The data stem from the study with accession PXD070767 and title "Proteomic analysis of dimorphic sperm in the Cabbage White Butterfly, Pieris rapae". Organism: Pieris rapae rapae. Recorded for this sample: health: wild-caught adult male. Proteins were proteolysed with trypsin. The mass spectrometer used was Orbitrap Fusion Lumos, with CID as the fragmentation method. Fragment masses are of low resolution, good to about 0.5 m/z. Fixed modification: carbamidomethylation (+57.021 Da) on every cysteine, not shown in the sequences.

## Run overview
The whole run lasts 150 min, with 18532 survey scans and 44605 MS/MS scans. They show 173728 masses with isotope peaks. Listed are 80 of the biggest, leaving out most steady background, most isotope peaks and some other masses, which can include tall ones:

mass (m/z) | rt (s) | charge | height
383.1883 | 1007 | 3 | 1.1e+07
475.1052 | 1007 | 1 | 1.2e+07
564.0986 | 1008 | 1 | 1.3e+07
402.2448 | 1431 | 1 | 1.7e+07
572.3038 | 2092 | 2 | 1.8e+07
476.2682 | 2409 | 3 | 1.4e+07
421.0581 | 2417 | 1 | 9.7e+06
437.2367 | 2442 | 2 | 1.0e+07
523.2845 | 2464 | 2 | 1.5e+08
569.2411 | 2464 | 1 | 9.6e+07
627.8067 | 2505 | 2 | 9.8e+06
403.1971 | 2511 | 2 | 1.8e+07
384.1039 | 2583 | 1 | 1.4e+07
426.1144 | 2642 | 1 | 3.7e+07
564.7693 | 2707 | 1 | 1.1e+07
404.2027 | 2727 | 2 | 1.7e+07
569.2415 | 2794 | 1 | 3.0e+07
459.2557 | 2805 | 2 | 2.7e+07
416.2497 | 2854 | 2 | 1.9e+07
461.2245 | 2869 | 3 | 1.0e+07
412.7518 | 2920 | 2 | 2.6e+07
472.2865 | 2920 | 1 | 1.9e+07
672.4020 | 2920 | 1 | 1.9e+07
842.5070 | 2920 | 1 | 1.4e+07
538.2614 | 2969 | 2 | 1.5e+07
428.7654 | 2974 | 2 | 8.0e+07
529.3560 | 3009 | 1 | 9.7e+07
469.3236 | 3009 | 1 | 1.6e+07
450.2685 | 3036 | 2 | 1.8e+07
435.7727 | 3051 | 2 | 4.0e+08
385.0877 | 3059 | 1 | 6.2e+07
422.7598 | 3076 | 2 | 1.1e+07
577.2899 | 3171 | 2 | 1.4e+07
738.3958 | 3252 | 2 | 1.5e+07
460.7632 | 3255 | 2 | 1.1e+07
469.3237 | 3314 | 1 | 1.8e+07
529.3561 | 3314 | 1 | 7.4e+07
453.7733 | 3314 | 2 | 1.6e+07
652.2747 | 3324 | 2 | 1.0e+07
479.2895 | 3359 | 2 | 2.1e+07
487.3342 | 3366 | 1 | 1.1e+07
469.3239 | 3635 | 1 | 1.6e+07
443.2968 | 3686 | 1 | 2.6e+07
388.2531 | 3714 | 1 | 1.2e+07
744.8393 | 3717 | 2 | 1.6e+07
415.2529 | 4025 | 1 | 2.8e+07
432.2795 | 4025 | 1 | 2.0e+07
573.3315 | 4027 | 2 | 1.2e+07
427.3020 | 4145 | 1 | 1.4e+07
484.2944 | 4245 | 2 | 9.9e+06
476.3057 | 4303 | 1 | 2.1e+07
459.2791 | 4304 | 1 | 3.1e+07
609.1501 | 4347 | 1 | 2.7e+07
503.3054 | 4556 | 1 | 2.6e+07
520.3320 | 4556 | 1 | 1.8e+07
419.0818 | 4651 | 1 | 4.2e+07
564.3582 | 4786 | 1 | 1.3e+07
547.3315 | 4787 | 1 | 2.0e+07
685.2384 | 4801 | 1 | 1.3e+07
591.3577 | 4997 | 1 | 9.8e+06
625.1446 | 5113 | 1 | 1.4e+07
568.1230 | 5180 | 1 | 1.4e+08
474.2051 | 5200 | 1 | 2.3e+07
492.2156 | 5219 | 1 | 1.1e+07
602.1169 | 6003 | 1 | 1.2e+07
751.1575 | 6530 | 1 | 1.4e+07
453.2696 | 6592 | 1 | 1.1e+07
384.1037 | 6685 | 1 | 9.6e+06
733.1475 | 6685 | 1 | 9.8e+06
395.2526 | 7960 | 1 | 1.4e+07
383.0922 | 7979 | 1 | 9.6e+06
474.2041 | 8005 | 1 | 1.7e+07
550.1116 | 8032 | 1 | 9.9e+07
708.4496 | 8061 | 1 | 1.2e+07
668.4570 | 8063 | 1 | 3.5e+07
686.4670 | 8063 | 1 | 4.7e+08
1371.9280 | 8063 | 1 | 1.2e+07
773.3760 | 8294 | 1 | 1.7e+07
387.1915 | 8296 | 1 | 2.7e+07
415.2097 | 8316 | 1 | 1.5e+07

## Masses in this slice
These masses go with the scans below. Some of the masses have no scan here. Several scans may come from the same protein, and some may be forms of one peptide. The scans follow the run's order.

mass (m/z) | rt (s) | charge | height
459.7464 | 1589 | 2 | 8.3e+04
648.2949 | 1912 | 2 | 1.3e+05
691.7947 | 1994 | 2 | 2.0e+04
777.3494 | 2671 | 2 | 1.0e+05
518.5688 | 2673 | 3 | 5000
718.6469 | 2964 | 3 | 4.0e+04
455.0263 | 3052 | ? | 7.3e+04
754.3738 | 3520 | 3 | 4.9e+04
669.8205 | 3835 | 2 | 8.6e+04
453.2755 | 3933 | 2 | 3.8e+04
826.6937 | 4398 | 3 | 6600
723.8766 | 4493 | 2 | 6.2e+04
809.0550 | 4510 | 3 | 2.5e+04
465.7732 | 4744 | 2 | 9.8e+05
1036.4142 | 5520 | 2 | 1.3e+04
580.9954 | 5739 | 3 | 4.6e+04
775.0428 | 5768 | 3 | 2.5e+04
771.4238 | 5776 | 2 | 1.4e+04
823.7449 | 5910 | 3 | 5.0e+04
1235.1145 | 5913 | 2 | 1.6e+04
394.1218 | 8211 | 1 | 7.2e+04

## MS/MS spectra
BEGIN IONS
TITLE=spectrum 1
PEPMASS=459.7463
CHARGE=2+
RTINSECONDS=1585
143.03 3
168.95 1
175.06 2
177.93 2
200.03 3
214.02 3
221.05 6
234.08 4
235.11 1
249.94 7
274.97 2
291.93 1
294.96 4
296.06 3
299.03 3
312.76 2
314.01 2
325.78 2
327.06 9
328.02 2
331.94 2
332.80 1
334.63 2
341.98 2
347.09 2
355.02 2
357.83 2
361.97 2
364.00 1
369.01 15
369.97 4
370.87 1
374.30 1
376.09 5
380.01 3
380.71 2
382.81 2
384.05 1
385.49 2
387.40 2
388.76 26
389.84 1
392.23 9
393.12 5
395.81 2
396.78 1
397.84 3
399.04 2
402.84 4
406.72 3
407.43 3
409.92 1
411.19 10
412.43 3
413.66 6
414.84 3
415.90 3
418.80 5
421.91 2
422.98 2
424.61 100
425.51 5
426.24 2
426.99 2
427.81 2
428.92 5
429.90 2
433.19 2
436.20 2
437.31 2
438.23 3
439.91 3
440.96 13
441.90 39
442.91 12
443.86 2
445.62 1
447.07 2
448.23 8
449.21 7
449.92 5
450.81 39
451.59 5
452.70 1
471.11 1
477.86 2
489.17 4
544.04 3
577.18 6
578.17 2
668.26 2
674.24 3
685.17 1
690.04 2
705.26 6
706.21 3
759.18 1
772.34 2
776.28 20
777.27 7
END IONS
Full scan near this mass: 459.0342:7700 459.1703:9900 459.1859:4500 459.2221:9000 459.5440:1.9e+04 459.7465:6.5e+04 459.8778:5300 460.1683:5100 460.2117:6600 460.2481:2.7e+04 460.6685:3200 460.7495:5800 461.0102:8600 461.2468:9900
Assignments: 234.08 (y2+ +SK); 347.09 (y3+ +L); 448.23 (y4+ +T); 577.18 (y5+ +E); 705.26 (y6+ +Q); 776.28 (y7+ +A); 388.76 (y7++); 424.61 (y8++ +A); 143.03 (b2+ +AA); 214.02 (b3+ +A); 341.98 (b4+ +Q); 450.81 (precursor-H2O++); 578.17 (y5+ 13C); 706.21 (y6+ 13C); 777.27 (y7+ 13C)
Plausible peptides:
1) AAAQETLSK (very strong, 99%)
From: F-ATPase delta subunit (PMACD_LOCUS8038, A0A821SQ32, Pieris macdunnoughi)

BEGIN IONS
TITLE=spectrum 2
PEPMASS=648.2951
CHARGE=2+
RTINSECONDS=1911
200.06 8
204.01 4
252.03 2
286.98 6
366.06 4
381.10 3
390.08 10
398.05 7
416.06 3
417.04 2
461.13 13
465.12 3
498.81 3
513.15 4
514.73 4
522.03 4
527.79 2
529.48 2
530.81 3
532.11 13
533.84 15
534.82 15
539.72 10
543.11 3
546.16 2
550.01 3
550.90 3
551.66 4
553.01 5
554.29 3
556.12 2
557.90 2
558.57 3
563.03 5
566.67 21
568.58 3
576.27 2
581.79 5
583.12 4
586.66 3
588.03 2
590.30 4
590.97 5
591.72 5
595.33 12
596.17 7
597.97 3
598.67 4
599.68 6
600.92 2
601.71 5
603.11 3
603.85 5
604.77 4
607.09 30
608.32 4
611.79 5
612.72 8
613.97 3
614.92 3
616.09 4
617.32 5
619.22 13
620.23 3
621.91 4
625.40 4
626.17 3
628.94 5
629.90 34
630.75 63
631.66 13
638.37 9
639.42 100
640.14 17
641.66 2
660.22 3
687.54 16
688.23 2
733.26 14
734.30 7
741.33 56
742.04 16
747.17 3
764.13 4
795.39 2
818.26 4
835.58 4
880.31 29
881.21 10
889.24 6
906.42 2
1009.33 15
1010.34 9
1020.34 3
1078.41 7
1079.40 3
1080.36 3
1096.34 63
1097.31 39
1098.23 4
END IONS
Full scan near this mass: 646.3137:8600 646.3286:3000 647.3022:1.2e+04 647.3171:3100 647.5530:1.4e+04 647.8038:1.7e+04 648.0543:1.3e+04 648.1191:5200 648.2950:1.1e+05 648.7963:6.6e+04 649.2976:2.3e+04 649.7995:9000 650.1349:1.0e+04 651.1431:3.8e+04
Assignments: 390.08 (y3+ +NEK); 461.13 (y4+ +A); 532.11 (y5+ +A); 619.22 (y6+ +S); 733.26 (y7+ +N); 880.31 (y8+ +F); 1009.33 (y9+ +E); 1096.34 (y10+ +S); 200.06 (b2+ +AQ); 286.98 (b3+ +S); 416.06 (b4+ +E); 764.13 (b7+ +FNS); 1020.34 (b10+ +AAN); 1078.41 (y10-H2O+); 539.72 (y10-H2O++); 398.05 (b4-H2O+); 546.16 (b5-NH3+); 660.22 (b6-NH3+); 747.17 (b7-NH3+); 818.26 (b8-NH3+); 889.24 (b9-NH3+); 639.42 (precursor-H2O++); 640.14 (precursor-NH3++); 620.23 (y6+ 13C); 734.30 (y7+ 13C); 881.21 (y8+ 13C); 1010.34 (y9+ 13C); 1097.31 (y10+ 13C)
Plausible peptides:
1) AQSEFNSAANEK (very strong, 99%)
From: a variant or close relative of F-ATPase delta subunit (PMACD_LOCUS8038, A0A821SQ32, Pieris macdunnoughi)

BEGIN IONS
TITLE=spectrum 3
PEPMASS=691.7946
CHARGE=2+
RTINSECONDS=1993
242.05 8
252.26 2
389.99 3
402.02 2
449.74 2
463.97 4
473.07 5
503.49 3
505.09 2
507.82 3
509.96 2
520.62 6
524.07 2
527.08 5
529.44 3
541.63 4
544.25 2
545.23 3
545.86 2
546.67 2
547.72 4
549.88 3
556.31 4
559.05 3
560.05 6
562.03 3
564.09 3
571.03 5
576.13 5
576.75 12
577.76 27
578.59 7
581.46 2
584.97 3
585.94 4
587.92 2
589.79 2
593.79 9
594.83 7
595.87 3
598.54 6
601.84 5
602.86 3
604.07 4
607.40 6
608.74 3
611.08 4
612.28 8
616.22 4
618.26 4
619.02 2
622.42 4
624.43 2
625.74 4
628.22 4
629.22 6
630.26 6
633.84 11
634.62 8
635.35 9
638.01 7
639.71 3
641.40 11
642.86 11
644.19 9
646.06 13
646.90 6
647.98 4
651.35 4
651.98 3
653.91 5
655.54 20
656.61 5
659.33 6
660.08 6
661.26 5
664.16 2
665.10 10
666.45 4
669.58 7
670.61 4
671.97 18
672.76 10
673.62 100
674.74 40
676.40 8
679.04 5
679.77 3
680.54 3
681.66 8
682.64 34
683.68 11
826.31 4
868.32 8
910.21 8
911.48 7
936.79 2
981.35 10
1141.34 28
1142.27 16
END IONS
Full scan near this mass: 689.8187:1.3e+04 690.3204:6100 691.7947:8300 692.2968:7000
Assignments: 910.21 (y8+); 981.35 (y9+ +A); 1141.34 (y10+ +C); 635.35 (y11++ +Q); 242.05 (b2+ +LQ); 402.02 (b3+ +C); 473.07 (b4+ +A); 616.22 (b5-NH3+); 682.64 (precursor-H2O++); 1142.27 (y10+ 13C)
Plausible peptides:
1) LQCACAECAATK (weak, 60%)
2) something unlisted (weak, 40%)
From: Uncharacterized protein (PIBRA_LOCUS10958, A0A9P0TTF3, Pieris brassicae), if the peptide is right

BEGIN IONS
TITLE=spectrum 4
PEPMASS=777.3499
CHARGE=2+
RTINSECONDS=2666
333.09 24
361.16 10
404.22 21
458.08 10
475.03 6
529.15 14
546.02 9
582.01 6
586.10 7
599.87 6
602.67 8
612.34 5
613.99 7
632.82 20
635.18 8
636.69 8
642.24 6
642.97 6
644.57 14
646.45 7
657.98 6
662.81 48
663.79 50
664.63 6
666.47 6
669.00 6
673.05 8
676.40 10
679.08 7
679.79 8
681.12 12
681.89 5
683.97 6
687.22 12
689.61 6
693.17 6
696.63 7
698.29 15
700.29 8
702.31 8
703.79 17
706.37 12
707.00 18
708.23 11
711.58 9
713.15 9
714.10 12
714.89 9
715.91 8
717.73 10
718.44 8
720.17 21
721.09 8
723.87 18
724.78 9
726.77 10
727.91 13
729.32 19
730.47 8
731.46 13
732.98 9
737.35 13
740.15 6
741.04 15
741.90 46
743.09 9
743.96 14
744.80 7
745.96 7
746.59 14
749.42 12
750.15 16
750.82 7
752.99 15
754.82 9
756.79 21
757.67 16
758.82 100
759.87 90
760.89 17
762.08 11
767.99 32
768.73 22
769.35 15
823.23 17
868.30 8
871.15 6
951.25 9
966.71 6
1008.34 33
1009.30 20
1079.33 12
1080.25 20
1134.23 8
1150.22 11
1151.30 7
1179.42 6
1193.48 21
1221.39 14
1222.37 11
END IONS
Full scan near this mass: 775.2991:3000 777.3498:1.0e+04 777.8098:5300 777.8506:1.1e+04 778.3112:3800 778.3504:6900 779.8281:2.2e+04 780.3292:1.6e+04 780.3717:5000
Assignments: 333.09 (y3+ +GTR); 404.22 (y4+ +A); 823.23 (y7+ +CCV); 951.25 (y8+ +Q); 1008.34 (y9+ +G); 1079.33 (y10+ +A); 1193.48 (y11+ +N); 632.82 (y12++ +A); 706.37 (y13++ +F); 741.90 (y14++ +A); 361.16 (b4+); 475.03 (b5+ +N); 1221.39 (b12+); 458.08 (b5-NH3+); 529.15 (b6-NH3+); 586.10 (b7-NH3+); 767.99 (precursor-H2O++); 1009.30 (y9+ 13C); 1222.37 (b12+ 13C)
Plausible peptides:
1) AAFANAGQCCVAGTR (very strong, 99%)
From: Aldehyde dehydrogenase domain-containing protein (PIBRA_LOCUS6090, A0A9P0TBX6, Pieris brassicae)

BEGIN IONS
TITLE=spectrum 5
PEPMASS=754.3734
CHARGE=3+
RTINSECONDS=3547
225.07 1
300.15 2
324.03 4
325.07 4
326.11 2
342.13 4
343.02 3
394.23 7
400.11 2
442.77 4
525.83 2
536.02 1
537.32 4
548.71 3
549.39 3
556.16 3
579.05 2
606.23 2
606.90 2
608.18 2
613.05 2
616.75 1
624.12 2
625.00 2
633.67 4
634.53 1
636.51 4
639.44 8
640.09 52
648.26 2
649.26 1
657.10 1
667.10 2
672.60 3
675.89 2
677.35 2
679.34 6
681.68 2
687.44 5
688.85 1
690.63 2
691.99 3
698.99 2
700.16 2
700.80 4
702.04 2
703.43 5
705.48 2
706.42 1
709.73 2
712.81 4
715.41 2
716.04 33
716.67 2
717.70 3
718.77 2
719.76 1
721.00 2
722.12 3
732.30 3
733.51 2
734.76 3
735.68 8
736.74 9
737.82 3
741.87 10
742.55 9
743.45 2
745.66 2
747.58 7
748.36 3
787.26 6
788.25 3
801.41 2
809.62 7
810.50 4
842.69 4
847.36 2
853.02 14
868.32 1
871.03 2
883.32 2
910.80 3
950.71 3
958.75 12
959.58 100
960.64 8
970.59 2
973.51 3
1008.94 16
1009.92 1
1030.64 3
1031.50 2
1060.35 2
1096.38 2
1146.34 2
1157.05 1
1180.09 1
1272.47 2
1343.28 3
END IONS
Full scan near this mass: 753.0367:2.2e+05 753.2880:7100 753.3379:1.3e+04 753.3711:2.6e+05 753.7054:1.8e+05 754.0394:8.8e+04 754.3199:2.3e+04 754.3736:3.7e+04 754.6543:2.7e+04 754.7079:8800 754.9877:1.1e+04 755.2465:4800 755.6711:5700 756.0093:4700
Assignments: nothing assigned
Plausible peptides: none found

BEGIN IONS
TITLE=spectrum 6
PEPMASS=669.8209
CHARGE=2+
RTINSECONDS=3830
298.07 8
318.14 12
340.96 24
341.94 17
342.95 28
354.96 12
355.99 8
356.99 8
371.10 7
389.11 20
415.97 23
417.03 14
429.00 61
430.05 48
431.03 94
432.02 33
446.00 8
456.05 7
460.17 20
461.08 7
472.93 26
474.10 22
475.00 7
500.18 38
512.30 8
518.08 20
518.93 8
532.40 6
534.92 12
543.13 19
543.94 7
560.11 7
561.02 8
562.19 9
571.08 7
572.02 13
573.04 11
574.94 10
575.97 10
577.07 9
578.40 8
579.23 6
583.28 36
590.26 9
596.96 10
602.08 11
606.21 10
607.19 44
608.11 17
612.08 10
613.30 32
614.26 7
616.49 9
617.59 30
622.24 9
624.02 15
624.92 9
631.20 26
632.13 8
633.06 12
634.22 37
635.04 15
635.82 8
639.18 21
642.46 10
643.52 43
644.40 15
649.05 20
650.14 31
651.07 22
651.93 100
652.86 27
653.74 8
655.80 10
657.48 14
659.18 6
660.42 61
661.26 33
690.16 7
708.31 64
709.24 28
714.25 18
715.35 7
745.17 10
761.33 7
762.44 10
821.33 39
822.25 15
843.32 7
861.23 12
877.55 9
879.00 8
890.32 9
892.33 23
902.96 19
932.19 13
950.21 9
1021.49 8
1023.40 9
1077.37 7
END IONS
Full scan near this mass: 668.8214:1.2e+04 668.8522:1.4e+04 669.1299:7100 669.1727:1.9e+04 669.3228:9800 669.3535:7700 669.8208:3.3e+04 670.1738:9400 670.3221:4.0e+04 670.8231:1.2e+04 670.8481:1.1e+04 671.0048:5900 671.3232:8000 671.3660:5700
Assignments: 318.14 (y3+ +GNK); 389.11 (y4+ +A); 460.17 (y5+ +A); 607.19 (y6+ +F); 708.31 (y7+ +T); 821.33 (y8+ +L); 892.33 (y9+ +A); 1023.40 (y10+ +M); 512.30 (y10++); 518.08 (b5+); 631.20 (b6+ +L); 1021.49 (b10+); 371.10 (y4-H2O+); 298.07 (b3-H2O+); 429.00 (b4-H2O+); 500.18 (b5-H2O+); 714.25 (b7-H2O+); 861.23 (b8-H2O+); 660.42 (precursor-H2O++); 461.08 (y5+ 13C); 518.93 (b5+ 13C); 608.11 (y6+ 13C); 632.13 (b6+ 13C); 709.24 (y7+ 13C); 715.35 (b7-H2O+ 13C); 822.25 (y8+ 13C)
Plausible peptides:
1) EGEMALTFAAGNK (very strong, 99%)
From: F-ATPase delta subunit (PMACD_LOCUS8038, A0A821SQ32, Pieris macdunnoughi)

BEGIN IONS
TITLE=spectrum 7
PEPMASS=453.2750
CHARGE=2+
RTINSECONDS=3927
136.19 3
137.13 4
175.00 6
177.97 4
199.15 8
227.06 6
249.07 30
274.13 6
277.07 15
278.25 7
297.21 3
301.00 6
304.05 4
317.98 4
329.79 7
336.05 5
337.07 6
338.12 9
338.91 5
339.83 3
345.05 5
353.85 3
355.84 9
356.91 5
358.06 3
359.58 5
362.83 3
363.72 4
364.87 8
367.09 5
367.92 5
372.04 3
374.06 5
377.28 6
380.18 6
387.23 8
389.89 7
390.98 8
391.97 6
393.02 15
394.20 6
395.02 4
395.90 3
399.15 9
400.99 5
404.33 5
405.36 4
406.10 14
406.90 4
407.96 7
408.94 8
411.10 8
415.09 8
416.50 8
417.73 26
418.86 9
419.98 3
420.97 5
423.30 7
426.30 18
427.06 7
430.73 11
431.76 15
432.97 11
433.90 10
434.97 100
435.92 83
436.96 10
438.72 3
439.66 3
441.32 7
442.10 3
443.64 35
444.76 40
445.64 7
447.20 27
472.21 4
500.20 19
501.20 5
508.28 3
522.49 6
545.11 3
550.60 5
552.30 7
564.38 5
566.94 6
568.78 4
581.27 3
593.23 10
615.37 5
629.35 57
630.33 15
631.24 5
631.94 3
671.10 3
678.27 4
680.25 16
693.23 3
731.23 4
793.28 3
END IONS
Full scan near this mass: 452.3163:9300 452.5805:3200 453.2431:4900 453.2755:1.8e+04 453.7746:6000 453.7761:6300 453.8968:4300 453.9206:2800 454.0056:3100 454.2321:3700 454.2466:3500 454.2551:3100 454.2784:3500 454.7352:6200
Assignments: 175.00 (y1+ +R); 274.13 (y2+ +V); 387.23 (y3+ +I); 500.20 (y4+ +L); 629.35 (y5+ +E); 277.07 (b2+ +LY); 406.10 (b3+ +E); 249.07 (a2+); 406.90 (b3+ 13C); 630.33 (y5+ 13C)
Plausible peptides:
1) LYELIVR (strong, 95%)
From: DNA topoisomerase (PMACD_LOCUS6620, A0A821RY02, Pieris macdunnoughi)

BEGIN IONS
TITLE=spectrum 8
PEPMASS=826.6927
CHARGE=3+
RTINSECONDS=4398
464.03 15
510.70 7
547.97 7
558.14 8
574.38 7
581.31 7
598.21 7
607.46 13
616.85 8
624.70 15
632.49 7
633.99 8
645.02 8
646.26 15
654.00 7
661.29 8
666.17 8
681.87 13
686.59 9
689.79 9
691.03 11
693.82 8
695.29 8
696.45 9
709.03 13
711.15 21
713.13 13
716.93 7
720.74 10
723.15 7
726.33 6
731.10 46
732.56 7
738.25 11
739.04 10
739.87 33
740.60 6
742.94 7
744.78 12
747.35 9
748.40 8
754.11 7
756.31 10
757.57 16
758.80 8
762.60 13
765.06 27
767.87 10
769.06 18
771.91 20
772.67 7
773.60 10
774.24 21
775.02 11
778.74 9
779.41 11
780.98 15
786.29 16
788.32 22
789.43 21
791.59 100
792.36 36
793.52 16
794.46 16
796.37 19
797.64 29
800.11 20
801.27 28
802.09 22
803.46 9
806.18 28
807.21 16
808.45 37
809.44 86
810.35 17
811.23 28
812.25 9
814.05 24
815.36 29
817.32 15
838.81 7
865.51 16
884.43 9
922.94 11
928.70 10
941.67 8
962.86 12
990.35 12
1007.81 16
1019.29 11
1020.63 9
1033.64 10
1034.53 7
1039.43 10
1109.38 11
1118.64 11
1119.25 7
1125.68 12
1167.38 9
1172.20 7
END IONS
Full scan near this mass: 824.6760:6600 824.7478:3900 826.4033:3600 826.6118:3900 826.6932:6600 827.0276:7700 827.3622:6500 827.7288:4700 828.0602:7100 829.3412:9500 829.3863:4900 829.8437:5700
Assignments: 464.03 (y3+ +ECR); 788.32 (y7+); 1019.29 (y9+ +CA); 574.38 (y10++ +Q); 1033.64 (y18++); 922.94 (b17++); 581.31 (b6-H2O+)
Plausible peptides:
1) DALLGETCEDNLQCAGPGLECR (strong, 90%)
From: EB domain-containing protein (PIBRA_LOCUS11227, A0A9P0XHH0, Pieris brassicae)

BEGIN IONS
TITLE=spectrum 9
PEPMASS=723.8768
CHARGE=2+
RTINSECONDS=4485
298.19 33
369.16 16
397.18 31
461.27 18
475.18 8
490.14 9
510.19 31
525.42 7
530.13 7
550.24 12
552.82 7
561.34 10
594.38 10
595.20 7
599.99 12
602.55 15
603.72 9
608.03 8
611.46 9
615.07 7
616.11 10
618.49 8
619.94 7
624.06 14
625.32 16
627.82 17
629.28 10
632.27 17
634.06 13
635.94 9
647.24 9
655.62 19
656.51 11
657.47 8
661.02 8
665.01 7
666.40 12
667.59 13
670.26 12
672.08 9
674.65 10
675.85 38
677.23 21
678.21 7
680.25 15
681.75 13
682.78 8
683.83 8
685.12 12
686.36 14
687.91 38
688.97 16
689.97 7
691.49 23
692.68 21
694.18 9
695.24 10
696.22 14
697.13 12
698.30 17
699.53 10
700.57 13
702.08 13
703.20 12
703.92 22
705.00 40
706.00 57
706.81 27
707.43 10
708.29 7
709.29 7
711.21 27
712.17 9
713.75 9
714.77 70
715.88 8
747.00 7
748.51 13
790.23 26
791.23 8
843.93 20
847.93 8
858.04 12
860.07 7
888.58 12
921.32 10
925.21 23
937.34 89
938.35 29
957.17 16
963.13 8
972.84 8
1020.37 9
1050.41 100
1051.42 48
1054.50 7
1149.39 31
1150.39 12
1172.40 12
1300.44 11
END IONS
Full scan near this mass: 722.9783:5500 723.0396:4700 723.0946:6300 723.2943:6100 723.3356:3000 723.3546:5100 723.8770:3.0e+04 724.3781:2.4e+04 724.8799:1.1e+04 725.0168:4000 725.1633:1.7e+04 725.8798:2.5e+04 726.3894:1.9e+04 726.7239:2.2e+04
Assignments: 490.14 (y4+); 790.23 (y7+ +NDA); 937.34 (y8+ +F); 1050.41 (y9+ +I); 1149.39 (y10+ +V); 680.25 (y12++ +PL); 298.19 (b3+ +SPL); 397.18 (b4+ +V); 510.19 (b5+ +I); 1054.50 (b10-H2O+); 369.16 (a4+); 714.77 (precursor-H2O++); 791.23 (y7+ 13C); 938.35 (y8+ 13C); 1051.42 (y9+ 13C); 1150.39 (y10+ 13C)
Plausible peptides:
1) SPLVIFNDADVEK (very strong, 99%)
From: Aldehyde dehydrogenase domain-containing protein (PIBRA_LOCUS6090, A0A9P0TBX6, Pieris brassicae)

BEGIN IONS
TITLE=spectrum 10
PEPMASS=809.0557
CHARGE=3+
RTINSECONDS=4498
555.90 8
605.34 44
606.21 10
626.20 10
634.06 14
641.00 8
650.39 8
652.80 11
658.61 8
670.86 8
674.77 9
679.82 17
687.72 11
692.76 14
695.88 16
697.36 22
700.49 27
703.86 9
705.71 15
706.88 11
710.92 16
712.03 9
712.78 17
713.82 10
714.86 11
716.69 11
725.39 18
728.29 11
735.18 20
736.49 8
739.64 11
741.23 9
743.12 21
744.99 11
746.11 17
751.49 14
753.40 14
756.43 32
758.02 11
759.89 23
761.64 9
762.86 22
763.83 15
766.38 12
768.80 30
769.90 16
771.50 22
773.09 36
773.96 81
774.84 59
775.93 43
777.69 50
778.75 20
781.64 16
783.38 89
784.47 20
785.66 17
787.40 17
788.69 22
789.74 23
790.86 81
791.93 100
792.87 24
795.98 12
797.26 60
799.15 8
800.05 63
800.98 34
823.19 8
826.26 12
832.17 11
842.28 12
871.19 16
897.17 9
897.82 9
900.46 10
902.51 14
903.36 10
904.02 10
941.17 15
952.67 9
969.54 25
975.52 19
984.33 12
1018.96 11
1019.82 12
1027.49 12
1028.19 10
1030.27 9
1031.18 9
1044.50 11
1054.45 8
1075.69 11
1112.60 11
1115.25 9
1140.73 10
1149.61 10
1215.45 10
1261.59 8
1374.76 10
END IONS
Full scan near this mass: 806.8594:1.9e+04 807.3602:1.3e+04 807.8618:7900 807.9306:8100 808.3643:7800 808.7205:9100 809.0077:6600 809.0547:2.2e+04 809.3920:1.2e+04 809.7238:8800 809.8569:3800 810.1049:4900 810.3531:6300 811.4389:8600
Assignments: 756.43 (y6+); 871.19 (y7+ +D); 984.33 (y8+ +I); 605.34 (y10++ +PQ); 634.06 (y11++ +G); 897.17 (y16++); 902.51 (b9+); 1215.45 (b12+ +QQG); 777.69 (b15++ +PQI); 1112.60 (y9+ or y20++); 903.36 (b9+ 13C)
Plausible peptides:
1) TVGNPYGNVQQGPQIDTEMFTK with an M+1 precursor (moderate, 70%)
2) something unlisted (very weak, 30%)
From: Aldehyde dehydrogenase domain-containing protein (PIBRA_LOCUS6090, A0A9P0TBX6, Pieris brassicae), if the peptide is right

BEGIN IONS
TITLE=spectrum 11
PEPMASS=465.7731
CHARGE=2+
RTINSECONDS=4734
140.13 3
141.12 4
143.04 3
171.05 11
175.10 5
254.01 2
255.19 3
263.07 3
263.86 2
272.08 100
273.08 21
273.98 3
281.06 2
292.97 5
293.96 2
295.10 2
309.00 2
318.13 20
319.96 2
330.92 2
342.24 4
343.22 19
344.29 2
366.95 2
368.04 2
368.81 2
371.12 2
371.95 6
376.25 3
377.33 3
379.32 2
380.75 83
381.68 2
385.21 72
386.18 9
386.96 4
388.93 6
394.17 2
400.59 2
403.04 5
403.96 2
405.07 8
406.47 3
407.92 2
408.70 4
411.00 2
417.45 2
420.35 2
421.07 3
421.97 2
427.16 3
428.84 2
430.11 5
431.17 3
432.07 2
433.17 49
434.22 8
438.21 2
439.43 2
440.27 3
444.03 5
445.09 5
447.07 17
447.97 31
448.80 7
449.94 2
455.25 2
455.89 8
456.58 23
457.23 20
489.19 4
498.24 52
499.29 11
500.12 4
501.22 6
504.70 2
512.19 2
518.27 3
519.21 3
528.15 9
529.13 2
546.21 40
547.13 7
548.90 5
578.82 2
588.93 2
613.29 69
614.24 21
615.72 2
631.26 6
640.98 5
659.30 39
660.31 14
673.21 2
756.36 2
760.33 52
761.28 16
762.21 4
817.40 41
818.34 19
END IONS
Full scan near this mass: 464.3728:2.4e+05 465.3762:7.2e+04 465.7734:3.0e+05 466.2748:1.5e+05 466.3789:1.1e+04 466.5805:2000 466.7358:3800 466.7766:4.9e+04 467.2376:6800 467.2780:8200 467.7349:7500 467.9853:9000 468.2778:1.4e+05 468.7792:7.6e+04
Assignments: 175.10 (y1+ +R); 272.08 (y2+ +P); 385.21 (y3+ +I); 613.29 (y5+ +ID); 760.33 (y6+ +F); 380.75 (y6++); 171.05 (b2+ +AV); 318.13 (b3+ +F); 546.21 (b5+ +ID); 659.30 (b6+ +I); 756.36 (b7+ +P); 528.15 (b5-H2O+); 143.04 (a2+); 518.27 (a5+); 456.58 (precursor-H2O++); 386.18 (y3+ 13C); 529.13 (b5-H2O+ 13C); 547.13 (b5+ 13C); 614.24 (y5+ 13C); 660.31 (b6+ 13C); 761.28 (y6+ 13C)
Plausible peptides:
1) AVFIDIPR (weak, 50%)
2) AVFIIDPR (very weak, 25%)
3) something unlisted (very weak, 25%)
The order of two neighbouring residues is in doubt.

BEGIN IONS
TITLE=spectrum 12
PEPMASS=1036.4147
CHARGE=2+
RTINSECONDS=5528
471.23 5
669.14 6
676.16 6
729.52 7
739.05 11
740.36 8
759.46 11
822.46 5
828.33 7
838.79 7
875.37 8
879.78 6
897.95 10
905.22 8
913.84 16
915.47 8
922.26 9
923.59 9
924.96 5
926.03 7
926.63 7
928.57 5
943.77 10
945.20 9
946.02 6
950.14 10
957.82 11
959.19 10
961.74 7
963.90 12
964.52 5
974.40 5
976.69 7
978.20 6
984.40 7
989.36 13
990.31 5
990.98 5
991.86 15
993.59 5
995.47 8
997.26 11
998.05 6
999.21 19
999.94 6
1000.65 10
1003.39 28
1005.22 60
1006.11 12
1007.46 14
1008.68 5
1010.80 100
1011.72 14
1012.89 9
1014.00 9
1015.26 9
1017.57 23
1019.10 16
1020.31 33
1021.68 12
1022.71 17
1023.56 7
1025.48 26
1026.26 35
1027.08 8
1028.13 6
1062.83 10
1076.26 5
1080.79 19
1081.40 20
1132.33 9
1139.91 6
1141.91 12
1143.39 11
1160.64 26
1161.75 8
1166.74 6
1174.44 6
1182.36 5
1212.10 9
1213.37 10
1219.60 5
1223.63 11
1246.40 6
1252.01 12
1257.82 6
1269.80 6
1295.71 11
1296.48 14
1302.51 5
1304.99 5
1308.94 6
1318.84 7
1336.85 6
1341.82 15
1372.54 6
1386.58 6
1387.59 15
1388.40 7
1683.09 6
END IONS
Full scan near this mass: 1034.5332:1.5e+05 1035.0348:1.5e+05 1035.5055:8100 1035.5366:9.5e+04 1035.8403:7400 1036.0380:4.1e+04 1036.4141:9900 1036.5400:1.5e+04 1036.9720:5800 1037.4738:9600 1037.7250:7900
Assignments: nothing assigned
Plausible peptides: no reliable match

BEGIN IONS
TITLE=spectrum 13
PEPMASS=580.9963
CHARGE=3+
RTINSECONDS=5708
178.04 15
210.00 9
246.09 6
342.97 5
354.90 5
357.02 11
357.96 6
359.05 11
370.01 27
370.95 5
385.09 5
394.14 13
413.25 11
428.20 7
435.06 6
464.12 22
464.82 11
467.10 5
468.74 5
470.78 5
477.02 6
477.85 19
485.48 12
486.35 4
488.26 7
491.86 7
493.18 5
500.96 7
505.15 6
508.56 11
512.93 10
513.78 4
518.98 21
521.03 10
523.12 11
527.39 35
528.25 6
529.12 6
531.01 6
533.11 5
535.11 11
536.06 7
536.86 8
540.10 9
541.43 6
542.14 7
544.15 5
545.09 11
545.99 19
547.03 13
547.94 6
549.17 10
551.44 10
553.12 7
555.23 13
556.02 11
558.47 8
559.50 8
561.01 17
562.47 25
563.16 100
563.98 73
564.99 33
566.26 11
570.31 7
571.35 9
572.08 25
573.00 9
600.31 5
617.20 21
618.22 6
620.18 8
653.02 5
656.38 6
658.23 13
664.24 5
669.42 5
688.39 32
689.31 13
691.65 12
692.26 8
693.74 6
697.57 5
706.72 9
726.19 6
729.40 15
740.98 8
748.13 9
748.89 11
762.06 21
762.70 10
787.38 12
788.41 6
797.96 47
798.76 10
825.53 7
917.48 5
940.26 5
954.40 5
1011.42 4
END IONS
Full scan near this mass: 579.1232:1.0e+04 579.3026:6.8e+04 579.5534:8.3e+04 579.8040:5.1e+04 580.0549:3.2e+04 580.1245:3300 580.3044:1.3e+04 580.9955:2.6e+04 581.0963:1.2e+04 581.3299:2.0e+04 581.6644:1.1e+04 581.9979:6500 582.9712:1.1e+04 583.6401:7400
Assignments: 246.09 (y2+ +VK); 359.05 (y3+ +I); 488.26 (y4+ +E); 617.20 (y5+ +E); 688.39 (y6+ +A); 787.38 (y7+ +V); 508.56 (y9++ +VE); 542.14 (b6+); 825.53 (b9+ +IAV); 413.25 (b9++); 954.40 (b10+ +E); 477.85 (b10++); 527.39 (b11++ +V); 563.16 (b12++ +A); 692.26 (b14++ +EE); 797.96 (b16++ +IV); 618.22 (y5+ 13C); 689.31 (y6+ 13C); 788.41 (y7+ 13C)
Plausible peptides:
1) AKAEAAIAVEVAEEIVK (very strong, 99%)
From: F-ATPase delta subunit (PMACD_LOCUS8038, A0A821SQ32, Pieris macdunnoughi)

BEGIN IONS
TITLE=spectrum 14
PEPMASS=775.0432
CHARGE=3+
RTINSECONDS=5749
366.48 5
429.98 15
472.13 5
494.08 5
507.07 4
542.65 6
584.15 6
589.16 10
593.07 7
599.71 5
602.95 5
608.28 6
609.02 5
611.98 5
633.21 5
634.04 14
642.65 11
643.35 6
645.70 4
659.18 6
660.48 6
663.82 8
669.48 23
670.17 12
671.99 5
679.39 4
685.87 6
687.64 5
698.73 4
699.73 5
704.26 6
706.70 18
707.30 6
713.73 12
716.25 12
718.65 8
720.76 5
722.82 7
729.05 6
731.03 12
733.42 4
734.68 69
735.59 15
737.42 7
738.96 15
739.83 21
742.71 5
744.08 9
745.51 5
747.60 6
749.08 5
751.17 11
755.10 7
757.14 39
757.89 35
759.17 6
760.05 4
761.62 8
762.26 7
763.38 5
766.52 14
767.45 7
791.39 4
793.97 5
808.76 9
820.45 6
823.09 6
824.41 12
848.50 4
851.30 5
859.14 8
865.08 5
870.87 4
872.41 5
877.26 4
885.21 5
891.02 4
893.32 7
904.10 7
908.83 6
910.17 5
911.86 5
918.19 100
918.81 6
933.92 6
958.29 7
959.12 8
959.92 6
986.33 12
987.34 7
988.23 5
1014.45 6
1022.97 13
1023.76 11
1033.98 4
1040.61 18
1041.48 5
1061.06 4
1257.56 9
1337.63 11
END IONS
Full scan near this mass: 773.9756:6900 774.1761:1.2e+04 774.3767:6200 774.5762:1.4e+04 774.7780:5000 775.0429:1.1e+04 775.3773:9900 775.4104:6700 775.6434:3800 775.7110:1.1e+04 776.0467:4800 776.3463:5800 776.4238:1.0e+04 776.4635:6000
Assignments: 507.07 (y4+); 608.28 (y5+ +T); 707.30 (y6+ +V); 893.32 (y8+ +AD); 1040.61 (y9+ +F); 1337.63 (y12+ +PTV); 669.48 (y12++); 733.42 (y13++ +Q); 429.98 (b8++); 986.33 (b9+ +Q); 642.65 (b12++ +PTV); 716.25 (b13++ +F); 808.76 (b15++ +AD); 987.34 (b9+ 13C); 1041.48 (y9+ 13C)
Plausible peptides:
1) HGNVGFFVQPTVFADVTDNMK (very strong, 99%)
From: Aldehyde dehydrogenase domain-containing protein (PIBRA_LOCUS6090, A0A9P0TBX6, Pieris brassicae)

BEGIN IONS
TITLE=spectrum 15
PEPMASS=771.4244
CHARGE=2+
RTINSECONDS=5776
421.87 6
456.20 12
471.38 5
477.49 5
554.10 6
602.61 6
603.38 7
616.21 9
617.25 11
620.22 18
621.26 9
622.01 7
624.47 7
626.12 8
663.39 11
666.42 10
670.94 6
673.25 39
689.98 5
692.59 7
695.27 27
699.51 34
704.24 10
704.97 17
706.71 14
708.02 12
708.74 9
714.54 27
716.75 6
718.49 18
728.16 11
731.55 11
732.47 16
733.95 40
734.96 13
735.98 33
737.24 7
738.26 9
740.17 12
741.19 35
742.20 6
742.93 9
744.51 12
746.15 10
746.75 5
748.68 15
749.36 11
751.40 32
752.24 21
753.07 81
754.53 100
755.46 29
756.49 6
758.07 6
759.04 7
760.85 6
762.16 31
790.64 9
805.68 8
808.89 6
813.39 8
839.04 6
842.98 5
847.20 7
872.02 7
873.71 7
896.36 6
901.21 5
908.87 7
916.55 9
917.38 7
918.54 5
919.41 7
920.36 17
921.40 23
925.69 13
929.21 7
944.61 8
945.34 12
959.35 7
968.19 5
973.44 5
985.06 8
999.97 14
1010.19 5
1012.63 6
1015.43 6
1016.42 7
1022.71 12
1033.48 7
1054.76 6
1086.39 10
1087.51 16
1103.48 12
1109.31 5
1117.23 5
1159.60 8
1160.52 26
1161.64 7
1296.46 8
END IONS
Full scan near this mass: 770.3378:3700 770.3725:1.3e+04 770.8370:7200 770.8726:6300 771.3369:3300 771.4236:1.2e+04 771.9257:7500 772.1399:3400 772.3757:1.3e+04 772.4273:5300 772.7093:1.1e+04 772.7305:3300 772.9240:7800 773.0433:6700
Assignments: 617.25 (y5+); 916.55 (y8+ +EVA); 1015.43 (y9+ +V); 1086.39 (y10+ +A); 735.98 (y14++); 456.20 (b5+); 925.69 (b10+); 762.16 (precursor-H2O++); 917.38 (y8+ 13C)
Plausible peptides:
1) AEAAIAVEVAEEIVK (strong, 90%)
From: F-ATPase delta subunit (PMACD_LOCUS8038, A0A821SQ32, Pieris macdunnoughi)

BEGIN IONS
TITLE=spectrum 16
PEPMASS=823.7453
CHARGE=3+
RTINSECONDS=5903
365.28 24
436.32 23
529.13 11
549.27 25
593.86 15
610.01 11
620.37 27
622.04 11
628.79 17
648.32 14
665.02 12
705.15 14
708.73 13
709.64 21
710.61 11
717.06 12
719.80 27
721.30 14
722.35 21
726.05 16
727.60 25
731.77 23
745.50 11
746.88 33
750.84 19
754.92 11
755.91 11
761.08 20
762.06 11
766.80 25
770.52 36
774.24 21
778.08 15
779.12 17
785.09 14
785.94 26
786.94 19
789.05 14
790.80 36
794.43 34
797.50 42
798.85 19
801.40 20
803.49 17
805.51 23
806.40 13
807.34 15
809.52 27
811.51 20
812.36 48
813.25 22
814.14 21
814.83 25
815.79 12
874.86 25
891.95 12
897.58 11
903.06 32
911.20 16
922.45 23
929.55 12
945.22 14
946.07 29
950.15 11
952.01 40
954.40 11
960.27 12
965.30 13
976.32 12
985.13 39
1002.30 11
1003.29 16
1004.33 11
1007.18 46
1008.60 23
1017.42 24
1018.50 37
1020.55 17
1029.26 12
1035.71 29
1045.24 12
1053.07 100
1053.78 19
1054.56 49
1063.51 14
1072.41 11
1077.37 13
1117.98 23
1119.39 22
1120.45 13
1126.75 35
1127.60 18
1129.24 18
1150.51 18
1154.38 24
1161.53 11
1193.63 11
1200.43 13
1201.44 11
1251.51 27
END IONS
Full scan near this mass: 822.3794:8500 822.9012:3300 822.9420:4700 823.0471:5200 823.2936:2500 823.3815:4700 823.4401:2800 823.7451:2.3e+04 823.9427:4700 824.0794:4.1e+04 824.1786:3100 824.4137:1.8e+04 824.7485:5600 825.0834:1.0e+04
Assignments: 365.28 (y3+ +FAK); 436.32 (y4+ +A); 549.27 (y5+ +L); 620.37 (y6+ +A); 721.30 (y7+ +T); 1150.51 (y11+); 1251.51 (y12+ +T); 903.06 (y19++); 722.35 (b7+); 1119.39 (b12+); 610.01 (b13++ +V); 1017.42 (b21++); 1053.07 (b22++ +A); 1126.75 (b23++ +F); 952.01 (b20-H2O++); 874.86 (b18++ or y18++); 1120.45 (b12+ 13C)
Plausible peptides:
1) ANDSNYGLGAGVVTNDVTTALAFAK (very strong, 99%)
From: Aldehyde dehydrogenase domain-containing protein (PIBRA_LOCUS6090, A0A9P0TBX6, Pieris brassicae)

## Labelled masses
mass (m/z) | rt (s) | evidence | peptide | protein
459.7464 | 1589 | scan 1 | AAAQETLSK | F-ATPase delta subunit (A0A821SQ32)
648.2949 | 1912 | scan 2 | AQSEFNSAANEK | a variant or close relative of F-ATPase delta subunit (A0A821SQ32)
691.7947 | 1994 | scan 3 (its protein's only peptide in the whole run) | LQCACAECAATK (uncertain) | Uncharacterized protein (A0A9P0TTF3), if the peptide is right (rests on one peptide)
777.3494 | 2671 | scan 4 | AAFANAGQCCVAGTR | Aldehyde dehydrogenase domain-containing protein (A0A9P0TBX6)
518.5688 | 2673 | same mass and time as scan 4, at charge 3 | AAFANAGQCCVAGTR | Aldehyde dehydrogenase domain-containing protein (A0A9P0TBX6)
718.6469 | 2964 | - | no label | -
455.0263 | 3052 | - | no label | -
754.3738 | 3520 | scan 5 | no label | -
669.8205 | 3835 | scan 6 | EGEMALTFAAGNK | F-ATPase delta subunit (A0A821SQ32)
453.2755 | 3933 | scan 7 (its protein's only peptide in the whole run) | LYELIVR | DNA topoisomerase (A0A821RY02) (rests on one peptide)
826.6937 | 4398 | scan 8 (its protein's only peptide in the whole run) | DALLGETCEDNLQCAGPGLECR | EB domain-containing protein (A0A9P0XHH0) (rests on one peptide)
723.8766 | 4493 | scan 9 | SPLVIFNDADVEK | Aldehyde dehydrogenase domain-containing protein (A0A9P0TBX6)
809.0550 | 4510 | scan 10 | TVGNPYGNVQQGPQIDTEMFTK with an M+1 precursor (uncertain) | Aldehyde dehydrogenase domain-containing protein (A0A9P0TBX6), if the peptide is right
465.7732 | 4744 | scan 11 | AVFIDIPR (uncertain) | -
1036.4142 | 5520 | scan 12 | no label | -
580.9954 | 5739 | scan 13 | AKAEAAIAVEVAEEIVK | F-ATPase delta subunit (A0A821SQ32)
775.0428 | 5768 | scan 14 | HGNVGFFVQPTVFADVTDNMK | Aldehyde dehydrogenase domain-containing protein (A0A9P0TBX6)
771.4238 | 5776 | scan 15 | AEAAIAVEVAEEIVK | F-ATPase delta subunit (A0A821SQ32)
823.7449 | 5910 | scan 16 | ANDSNYGLGAGVVTNDVTTALAFAK | Aldehyde dehydrogenase domain-containing protein (A0A9P0TBX6)
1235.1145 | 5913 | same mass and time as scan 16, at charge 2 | ANDSNYGLGAGVVTNDVTTALAFAK | Aldehyde dehydrogenase domain-containing protein (A0A9P0TBX6)
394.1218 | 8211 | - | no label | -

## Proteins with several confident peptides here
- Scans 1, 2, 6, 13 and 15: 5 peptides of F-ATPase delta subunit (PMACD_LOCUS8038, A0A821SQ32, Pieris macdunnoughi) or of its close relatives.
- Scans 4, 9, 14 and 16: 4 peptides of Aldehyde dehydrogenase domain-containing protein (PIBRA_LOCUS6090, A0A9P0TBX6, Pieris brassicae). These scans cover residues 261-273, 281-295, 361-381 and 407-431 of its 488 residues. Scan 10 may belong here too.